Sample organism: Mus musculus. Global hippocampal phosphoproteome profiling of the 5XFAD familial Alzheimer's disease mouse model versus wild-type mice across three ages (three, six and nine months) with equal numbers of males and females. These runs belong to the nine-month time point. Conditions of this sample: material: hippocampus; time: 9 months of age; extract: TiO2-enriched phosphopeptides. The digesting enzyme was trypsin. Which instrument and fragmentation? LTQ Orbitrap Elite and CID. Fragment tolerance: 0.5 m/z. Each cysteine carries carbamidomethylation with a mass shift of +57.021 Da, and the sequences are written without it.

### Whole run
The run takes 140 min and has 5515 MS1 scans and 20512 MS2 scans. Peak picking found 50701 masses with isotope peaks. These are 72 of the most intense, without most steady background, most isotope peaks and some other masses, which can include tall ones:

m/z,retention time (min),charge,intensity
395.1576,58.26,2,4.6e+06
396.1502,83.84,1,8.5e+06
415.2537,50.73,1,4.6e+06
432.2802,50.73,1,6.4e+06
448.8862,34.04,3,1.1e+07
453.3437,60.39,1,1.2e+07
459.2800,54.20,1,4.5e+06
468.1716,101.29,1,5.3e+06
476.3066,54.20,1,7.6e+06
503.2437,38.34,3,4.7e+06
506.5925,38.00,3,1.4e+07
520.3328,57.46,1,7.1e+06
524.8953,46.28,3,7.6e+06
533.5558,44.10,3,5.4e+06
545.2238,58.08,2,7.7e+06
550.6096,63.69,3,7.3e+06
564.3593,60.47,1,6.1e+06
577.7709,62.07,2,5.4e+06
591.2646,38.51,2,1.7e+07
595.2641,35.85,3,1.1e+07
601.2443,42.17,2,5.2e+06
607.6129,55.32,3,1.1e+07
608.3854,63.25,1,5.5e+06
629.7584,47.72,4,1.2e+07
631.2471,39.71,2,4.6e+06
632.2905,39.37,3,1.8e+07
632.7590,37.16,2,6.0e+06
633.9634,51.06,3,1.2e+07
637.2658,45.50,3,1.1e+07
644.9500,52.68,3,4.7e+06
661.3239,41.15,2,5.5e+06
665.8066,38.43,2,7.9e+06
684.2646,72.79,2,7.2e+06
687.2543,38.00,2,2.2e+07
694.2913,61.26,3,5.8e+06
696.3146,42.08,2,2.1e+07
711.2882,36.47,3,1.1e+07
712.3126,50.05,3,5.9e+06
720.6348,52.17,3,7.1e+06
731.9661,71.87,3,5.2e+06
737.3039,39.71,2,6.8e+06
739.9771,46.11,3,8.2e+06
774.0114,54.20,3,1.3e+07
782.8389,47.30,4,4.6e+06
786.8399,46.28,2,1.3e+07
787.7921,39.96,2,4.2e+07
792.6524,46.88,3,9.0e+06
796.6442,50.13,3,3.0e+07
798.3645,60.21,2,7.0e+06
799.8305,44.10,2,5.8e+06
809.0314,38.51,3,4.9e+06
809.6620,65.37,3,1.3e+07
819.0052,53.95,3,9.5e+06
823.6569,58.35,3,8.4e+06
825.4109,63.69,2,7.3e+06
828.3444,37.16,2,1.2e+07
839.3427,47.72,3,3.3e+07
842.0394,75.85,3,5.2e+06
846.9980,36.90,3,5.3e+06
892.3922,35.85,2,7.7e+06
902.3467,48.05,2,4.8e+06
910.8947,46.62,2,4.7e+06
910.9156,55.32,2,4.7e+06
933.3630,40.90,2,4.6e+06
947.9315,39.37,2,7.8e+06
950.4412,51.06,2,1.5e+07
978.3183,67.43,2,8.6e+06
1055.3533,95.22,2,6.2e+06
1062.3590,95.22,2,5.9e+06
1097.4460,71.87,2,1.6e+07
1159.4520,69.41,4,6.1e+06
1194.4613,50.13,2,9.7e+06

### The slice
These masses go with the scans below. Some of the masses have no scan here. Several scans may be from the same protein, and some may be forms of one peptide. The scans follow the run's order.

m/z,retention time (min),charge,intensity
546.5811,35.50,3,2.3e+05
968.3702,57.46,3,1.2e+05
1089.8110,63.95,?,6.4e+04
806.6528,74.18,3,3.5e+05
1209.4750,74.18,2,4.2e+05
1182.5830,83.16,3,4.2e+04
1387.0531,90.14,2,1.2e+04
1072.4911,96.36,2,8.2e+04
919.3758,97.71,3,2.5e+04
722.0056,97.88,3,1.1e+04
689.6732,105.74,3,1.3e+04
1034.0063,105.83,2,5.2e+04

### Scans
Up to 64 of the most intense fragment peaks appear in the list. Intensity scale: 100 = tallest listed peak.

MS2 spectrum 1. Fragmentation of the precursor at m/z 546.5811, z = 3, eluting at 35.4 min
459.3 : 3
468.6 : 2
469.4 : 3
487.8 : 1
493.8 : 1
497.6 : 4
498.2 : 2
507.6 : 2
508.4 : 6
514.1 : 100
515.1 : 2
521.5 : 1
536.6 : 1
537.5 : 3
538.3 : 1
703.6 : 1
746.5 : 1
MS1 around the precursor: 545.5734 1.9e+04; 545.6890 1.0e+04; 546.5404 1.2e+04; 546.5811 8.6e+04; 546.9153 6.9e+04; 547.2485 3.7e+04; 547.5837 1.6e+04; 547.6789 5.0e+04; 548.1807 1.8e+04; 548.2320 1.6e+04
Interpretation: NRAPDS(+79.97)GAEVEREK
Confidence: tentative, 60%
Alternatives: something unlisted (tentative, 40%)
Protein: Microtubule-associated protein 1A (Map1a, Q9QYR6), if the peptide is right
Fragment annotation:
459.3 → y8²⁺
514.1 → p-H3PO4³⁺

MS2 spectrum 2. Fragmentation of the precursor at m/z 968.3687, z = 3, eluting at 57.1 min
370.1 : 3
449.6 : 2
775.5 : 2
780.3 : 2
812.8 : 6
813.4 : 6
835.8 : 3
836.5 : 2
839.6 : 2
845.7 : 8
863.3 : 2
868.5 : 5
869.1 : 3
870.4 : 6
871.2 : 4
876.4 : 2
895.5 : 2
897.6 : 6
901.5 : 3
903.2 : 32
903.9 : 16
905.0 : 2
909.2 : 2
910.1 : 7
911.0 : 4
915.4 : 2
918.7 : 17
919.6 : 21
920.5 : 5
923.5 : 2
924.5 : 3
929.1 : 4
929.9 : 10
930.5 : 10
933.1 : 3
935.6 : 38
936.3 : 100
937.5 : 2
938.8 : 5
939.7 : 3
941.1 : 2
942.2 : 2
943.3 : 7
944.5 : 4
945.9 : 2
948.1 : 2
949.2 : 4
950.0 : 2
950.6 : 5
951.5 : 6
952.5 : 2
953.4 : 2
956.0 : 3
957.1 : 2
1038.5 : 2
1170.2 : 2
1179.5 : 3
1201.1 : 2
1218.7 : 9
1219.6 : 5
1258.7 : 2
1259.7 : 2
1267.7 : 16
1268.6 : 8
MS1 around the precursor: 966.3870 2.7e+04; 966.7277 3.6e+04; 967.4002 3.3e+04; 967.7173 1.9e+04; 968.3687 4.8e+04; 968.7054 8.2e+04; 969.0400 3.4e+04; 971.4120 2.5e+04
Interpretation: MAS(+79.97)PPPS(+79.97)GPPSAAHT(+79.97)PFHQS(+79.97)PVEEK
Confidence: doubtful, 25%
Alternatives: MAS(+79.97)PPPSGPPS(+79.97)AAHT(+79.97)PFHQS(+79.97)PVEEK (doubtful, 25%); MAS(+79.97)PPPS(+79.97)GPPS(+79.97)AAHTPFHQS(+79.97)PVEEK (doubtful, 20%); MAS(+79.97)PPPS(+79.97)GPPS(+79.97)AAHT(+79.97)PFHQSPVEEK (doubtful, 10%); something unlisted (doubtful, 20%)
Too few site-determining ions to place the modification firmly.
Protein: Microtubule-associated protein 1A (Map1a, Q9QYR6), if the peptide is right
Fragment annotation for the leading candidate:
370.1 → b3
813.4 → b16-H3PO4²⁺
845.7 → y22³⁺
903.9 → y15-H2O²⁺
918.7 → y24-H2O³⁺
1179.5 → y10-H3PO4
1218.7 → y22-H3PO4²⁺ or y21²⁺
1267.7 → y22²⁺

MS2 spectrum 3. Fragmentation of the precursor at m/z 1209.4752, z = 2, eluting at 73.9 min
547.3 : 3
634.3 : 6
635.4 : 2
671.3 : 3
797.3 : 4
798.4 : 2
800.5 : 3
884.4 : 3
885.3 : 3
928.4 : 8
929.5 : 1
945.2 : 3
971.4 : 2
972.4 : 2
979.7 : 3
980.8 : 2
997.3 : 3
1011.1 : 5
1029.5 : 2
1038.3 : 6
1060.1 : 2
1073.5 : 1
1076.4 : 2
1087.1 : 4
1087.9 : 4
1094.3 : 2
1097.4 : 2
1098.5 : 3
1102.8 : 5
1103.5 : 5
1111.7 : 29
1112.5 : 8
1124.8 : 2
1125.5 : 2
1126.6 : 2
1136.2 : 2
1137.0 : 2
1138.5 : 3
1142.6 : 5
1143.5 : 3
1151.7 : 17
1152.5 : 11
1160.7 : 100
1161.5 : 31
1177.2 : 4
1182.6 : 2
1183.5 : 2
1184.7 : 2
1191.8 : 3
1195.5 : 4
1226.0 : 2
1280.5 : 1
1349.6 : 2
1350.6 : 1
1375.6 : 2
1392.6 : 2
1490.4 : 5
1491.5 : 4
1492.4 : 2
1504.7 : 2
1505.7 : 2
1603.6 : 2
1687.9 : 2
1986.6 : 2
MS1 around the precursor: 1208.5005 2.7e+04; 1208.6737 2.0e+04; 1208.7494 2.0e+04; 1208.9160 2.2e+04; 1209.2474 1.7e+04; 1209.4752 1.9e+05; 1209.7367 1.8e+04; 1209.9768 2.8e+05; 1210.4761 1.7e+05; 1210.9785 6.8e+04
Interpretation: VAELEEEQS(+79.97)QGS(+79.97)SSYSDWVK
Confidence: fairly confident, 85%
Alternatives: VAELEEEQS(+79.97)QGSS(+79.97)SYSDWVK (doubtful, 10%)
Too few site-determining ions to place the modification firmly.
Protein: Microtubule-associated protein 1A (Map1a, Q9QYR6)
Fragment annotation for the leading candidate:
547.3 → y4
634.3 → y5
635.4 → y5 isotope
671.3 → b6
797.3 → y6
798.4 → y6 isotope
800.5 → b7
884.4 → y7
928.4 → b8
929.5 → b8 isotope
971.4 → y8
997.3 → b9-H3PO4
1011.1 → y17-H3PO4²⁺
1060.1 → y17²⁺
1097.4 → y10-H3PO4
1125.5 → b10-H3PO4
1138.5 → y9
1160.7 → p-H3PO4²⁺
1182.6 → b11-H3PO4
1183.5 → b11-H3PO4 isotope
1280.5 → b11
1349.6 → b12-H3PO4
1350.6 → b12-H3PO4 isotope
1392.6 → y12-H3PO4
1490.4 → y12
1491.5 → y12 isotope
1603.6 → b14-H2O

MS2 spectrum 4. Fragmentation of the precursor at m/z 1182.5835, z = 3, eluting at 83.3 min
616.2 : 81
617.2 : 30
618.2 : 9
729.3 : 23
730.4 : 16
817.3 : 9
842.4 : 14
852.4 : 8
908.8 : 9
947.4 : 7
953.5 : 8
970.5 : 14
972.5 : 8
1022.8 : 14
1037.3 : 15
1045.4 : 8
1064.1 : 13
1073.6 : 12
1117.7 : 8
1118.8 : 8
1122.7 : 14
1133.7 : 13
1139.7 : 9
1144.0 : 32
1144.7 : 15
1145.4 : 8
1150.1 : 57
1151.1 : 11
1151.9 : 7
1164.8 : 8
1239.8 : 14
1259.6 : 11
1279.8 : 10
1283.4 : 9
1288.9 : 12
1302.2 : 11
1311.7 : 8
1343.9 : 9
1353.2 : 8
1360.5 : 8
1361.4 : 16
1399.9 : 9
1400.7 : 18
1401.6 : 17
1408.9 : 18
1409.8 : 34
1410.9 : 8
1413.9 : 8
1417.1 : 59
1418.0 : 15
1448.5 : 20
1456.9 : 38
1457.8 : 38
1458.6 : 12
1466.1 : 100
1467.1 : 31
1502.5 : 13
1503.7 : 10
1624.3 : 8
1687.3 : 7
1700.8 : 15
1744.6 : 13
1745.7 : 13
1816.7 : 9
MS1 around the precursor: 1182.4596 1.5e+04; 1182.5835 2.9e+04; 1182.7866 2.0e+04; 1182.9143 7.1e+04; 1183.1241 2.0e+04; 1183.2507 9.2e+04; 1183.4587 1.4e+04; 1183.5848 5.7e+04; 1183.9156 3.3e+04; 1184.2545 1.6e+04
Interpretation: VPLSRS(+79.97)PQAQDTLGSLAGGQTGCTIQLLPEQDK
Confidence: leaning, 65%
Alternatives: VPLS(+79.97)RSPQAQDTLGSLAGGQTGCTIQLLPEQDK (doubtful, 20%); something unlisted (doubtful, 15%)
Too few site-determining ions to place the modification firmly.
Protein: Microtubule-associated protein 1A (Map1a, Q9QYR6)
Fragment annotation for the leading candidate:
616.2 → y5
617.2 → y5 isotope
729.3 → y6
817.3 → b7
842.4 → y7
852.4 → b17-H3PO4²⁺
953.5 → y8-NH3
970.5 → y8
1022.8 → b20²⁺
1037.3 → y20²⁺
1064.1 → b21-H2O²⁺
1144.0 → y22²⁺
1150.1 → p-H3PO4³⁺
1239.8 → b25-H3PO4²⁺
1259.6 → b11
1288.9 → b25²⁺
1360.5 → b12 or b27-H3PO4²⁺
1401.6 → y12
1413.9 → y27²⁺
1417.1 → b28-H3PO4²⁺
1456.9 → b28-H2O²⁺
1466.1 → b28²⁺

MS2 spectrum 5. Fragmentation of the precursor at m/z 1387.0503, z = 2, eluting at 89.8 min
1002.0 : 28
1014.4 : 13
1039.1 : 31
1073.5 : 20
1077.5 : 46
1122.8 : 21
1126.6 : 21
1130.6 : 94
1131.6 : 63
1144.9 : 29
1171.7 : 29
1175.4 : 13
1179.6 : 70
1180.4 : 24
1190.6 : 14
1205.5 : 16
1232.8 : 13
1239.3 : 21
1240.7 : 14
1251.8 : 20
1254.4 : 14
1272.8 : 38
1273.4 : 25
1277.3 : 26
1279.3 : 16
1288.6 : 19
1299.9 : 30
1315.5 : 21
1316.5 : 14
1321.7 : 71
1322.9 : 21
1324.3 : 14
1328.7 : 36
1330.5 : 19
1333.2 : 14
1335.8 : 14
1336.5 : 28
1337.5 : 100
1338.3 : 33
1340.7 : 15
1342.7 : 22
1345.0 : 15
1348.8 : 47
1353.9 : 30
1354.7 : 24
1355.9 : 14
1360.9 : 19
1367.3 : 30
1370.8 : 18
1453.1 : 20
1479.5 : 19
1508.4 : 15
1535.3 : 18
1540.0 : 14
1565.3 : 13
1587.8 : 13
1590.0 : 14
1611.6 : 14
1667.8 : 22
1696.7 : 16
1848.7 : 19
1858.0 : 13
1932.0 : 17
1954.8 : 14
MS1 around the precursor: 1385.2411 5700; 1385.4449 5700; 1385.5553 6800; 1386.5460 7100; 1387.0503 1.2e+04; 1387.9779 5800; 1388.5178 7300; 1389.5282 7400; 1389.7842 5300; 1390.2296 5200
Interpretation: DLWPM(+15.99)VS(+79.97)PEDTQ(+0.98)SLSFSEES(+79.97)PSK
Confidence: tentative, 45%
Alternatives: DLWPM(+15.99)VS(+79.97)PEDTQSLSFSEES(+79.97)PSK at M+1 (doubtful, 5%); something unlisted (tentative, 50%)
The extra dalton could be deamidation or an isotope peak.
Protein: Microtubule-associated protein 1A (Map1a, Q9QYR6), if the peptide is right
Fragment annotation for the leading candidate:
1077.5 → y9
1179.6 → y20²⁺ or y11-H3PO4
1190.6 → y10
1272.8 → y21²⁺
1277.3 → y11
1367.3 → b11
1696.7 → b14
1848.7 → y16

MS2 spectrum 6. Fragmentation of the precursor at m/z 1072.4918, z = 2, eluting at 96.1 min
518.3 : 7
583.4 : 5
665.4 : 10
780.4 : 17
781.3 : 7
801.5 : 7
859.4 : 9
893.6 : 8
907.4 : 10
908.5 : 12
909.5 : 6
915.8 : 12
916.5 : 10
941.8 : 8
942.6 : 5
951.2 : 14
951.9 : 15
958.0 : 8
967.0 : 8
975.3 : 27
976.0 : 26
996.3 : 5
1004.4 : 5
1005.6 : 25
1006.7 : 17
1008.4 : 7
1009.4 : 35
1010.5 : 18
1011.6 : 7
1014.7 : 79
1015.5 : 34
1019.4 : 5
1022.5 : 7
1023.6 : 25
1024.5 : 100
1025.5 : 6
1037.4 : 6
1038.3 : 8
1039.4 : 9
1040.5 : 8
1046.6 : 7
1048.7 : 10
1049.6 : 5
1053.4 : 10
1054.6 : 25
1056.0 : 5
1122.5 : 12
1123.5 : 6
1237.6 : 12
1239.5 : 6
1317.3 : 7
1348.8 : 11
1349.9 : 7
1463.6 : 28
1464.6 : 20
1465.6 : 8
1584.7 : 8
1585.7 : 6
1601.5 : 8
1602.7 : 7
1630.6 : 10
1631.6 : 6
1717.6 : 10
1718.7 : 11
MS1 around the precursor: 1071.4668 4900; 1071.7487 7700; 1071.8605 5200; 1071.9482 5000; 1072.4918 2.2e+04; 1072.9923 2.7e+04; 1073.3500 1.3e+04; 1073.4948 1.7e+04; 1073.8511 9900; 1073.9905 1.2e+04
Interpretation: ELALSS(+79.97)PEDLTQDFEELK
Confidence: fairly confident, 85%
Alternatives: ELALS(+79.97)SPEDLTQDFEELK (doubtful, 15%)
Too few site-determining ions to place the modification firmly.
Protein: Microtubule-associated protein 1A (Map1a, Q9QYR6)
Fragment annotation for the leading candidate:
518.3 → y4
583.4 → b6-H3PO4
665.4 → y5
780.4 → y6
781.3 → y6 isotope
859.4 → y14²⁺
907.4 → b8
908.5 → y7
909.5 → y7 isotope
951.9 → y16²⁺
1004.4 → b9-H2O
1009.4 → y8
1010.5 → y8 isotope
1022.5 → b9
1023.6 → p-H3PO4²⁺
1037.4 → b10-H3PO4
1122.5 → y9
1123.5 → y9 isotope
1237.6 → y10
1463.6 → y12
1464.6 → y12 isotope
1630.6 → y13
1631.6 → y13 isotope
1717.6 → y14
1718.7 → y14 isotope

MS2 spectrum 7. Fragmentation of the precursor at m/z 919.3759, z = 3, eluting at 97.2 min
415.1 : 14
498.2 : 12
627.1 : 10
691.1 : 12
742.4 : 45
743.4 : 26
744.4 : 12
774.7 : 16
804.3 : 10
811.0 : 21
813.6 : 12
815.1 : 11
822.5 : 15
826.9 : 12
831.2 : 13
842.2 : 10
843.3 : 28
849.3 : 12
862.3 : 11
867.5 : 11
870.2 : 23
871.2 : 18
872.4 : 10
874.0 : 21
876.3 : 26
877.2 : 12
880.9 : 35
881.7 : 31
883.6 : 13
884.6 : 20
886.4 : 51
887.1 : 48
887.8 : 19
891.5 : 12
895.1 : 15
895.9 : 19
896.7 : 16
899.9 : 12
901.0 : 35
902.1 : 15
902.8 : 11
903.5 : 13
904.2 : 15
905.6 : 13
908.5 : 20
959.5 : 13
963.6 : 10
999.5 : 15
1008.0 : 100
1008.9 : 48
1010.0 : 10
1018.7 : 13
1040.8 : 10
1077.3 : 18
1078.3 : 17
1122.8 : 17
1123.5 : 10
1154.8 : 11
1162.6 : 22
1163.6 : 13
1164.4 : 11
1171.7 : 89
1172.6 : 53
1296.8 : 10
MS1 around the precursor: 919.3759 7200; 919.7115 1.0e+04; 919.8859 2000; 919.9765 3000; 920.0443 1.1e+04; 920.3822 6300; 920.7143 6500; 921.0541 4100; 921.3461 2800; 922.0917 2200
Interpretation: DLWPMVS(+79.97)PEDTQSLSFSEES(+79.97)PSK
Confidence: tentative, 55%
Alternatives: DLWPMVSPEDTQS(+79.97)LSFSEES(+79.97)PSK (doubtful, 15%); DLWPMVS(+79.97)PEDTQSLSFSEESPS(+79.97)K (doubtful, 5%); DLWPMVSPEDT(+79.97)QSLSFSEES(+79.97)PSK (doubtful, 5%); something unlisted (doubtful, 20%)
Too few site-determining ions to place the modification firmly.
Protein: Microtubule-associated protein 1A (Map1a, Q9QYR6), if the peptide is right
Fragment annotation for the leading candidate:
415.1 → b3
498.2 → y4
627.1 → y5
742.4 → b6
743.4 → b6 isotope
843.3 → y7
876.3 → y15²⁺
886.4 → p-H3PO4³⁺
908.5 → b8-H3PO4 or b16-H3PO4²⁺
1008.0 → y17²⁺
1077.3 → y9
1171.7 → y20²⁺

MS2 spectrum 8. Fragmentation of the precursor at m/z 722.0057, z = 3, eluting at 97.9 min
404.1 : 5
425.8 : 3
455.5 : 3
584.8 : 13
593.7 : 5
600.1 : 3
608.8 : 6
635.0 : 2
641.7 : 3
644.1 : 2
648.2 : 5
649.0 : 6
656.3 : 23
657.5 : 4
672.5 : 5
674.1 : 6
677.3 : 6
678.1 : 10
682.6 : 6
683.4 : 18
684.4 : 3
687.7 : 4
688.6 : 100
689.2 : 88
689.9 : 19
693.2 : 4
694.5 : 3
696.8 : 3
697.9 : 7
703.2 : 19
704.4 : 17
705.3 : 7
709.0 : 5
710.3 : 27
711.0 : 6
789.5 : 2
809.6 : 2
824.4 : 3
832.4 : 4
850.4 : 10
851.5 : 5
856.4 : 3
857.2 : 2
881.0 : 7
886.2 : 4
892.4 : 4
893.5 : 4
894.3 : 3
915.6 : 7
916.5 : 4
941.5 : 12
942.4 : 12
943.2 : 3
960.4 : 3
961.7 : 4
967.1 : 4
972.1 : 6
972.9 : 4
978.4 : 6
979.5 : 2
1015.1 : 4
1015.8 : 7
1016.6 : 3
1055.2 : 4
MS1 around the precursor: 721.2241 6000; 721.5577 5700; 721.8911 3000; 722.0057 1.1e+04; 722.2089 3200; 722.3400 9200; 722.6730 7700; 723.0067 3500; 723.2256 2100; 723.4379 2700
Interpretation: QLS(+79.97)PESLGT(+79.97)LQFGELSLGK
Confidence: tentative, 50%
Alternatives: QLS(+79.97)PES(+79.97)LGTLQFGELSLGK (tentative, 40%)
Too few site-determining ions to place the modification firmly.
Protein: Microtubule-associated protein 1A (Map1a, Q9QYR6)
Fragment annotation for the leading candidate:
404.1 → y4
584.8 → b10-H2O²⁺
635.0 → b5
656.3 → y12-H2O²⁺
689.2 → p-H3PO4³⁺
703.2 → y7
850.4 → y8
851.5 → y8 isotope
892.4 → b8
978.4 → y9
979.5 → y9 isotope

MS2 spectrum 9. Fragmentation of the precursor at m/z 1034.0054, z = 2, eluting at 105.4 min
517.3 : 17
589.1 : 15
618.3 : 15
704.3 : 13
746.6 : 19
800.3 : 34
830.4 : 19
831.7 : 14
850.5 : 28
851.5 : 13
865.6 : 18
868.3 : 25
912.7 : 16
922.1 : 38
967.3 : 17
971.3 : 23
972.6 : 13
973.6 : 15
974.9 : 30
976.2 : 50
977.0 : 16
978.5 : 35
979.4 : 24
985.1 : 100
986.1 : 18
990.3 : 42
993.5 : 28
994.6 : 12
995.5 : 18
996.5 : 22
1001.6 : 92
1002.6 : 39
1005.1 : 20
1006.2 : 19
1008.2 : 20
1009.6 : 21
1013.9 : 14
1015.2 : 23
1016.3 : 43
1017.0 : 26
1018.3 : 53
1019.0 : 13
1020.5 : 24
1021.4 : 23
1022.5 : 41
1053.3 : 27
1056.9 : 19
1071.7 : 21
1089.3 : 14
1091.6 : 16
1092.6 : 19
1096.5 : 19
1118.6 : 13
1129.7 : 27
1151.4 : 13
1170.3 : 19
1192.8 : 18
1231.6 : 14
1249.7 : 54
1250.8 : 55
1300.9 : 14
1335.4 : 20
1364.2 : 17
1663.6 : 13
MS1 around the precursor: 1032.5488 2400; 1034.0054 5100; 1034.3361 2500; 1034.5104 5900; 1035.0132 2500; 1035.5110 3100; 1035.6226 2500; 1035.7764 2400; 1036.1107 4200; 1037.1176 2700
Interpretation: (-17.03)-QLS(+79.97)PESLGTLQFGELSLGK
Confidence: fairly confident, 90%
Alternatives: (-17.03)-QLSPES(+79.97)LGTLQFGELSLGK (doubtful, 10%)
Too few site-determining ions to place the modification firmly.
Protein: Microtubule-associated protein 1A (Map1a, Q9QYR6)
Fragment annotation for the leading candidate:
517.3 → y5
618.3 → b5
800.3 → b7-H2O
850.5 → y8
851.5 → y8 isotope
922.1 → y17²⁺
976.2 → b9
978.5 → y9
979.4 → y9 isotope
985.1 → p-H3PO4²⁺
1089.3 → b10
1091.6 → y10
1192.8 → y11
1231.6 → y12-H2O
1249.7 → y12
1663.6 → b15

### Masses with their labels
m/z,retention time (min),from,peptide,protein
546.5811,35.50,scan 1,NRAPDS(+79.97)GAEVEREK (uncertain),"Map1a, if the peptide is right"
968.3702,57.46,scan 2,MAS(+79.97)PPPS(+79.97)GPPSAAHT(+79.97)PFHQS(+79.97)PVEEK (only a guess),"Map1a, if the peptide is right"
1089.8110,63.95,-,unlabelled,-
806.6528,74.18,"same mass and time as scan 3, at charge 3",VAELEEEQS(+79.97)QGS(+79.97)SSYSDWVK (site uncertain),Map1a
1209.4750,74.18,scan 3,VAELEEEQS(+79.97)QGS(+79.97)SSYSDWVK (site uncertain),Map1a
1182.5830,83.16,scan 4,VPLSRS(+79.97)PQAQDTLGSLAGGQTGCTIQLLPEQDK (site uncertain),Map1a
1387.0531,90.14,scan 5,DLWPM(+15.99)VS(+79.97)PEDTQ(+0.98)SLSFSEES(+79.97)PSK (only a guess),"Map1a, if the peptide is right"
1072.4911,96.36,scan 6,ELALSS(+79.97)PEDLTQDFEELK (site uncertain),Map1a
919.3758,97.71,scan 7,DLWPMVS(+79.97)PEDTQSLSFSEES(+79.97)PSK (uncertain),"Map1a, if the peptide is right"
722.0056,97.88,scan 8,QLS(+79.97)PESLGT(+79.97)LQFGELSLGK (site uncertain),Map1a
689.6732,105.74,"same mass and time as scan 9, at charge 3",(-17.03)-QLS(+79.97)PESLGTLQFGELSLGK (site uncertain),Map1a
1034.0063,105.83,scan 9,(-17.03)-QLS(+79.97)PESLGTLQFGELSLGK (site uncertain),Map1a

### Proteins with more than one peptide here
- Scans 3, 4, 6, 8 and 9: 4 peptides of Microtubule-associated protein 1A (Map1a, Q9QYR6). These scans cover residues 106-125, 522-539, 1057-1089 and 1203-1221 of its 2776 residues. Scans 1, 2, 5 and 7 may belong here too.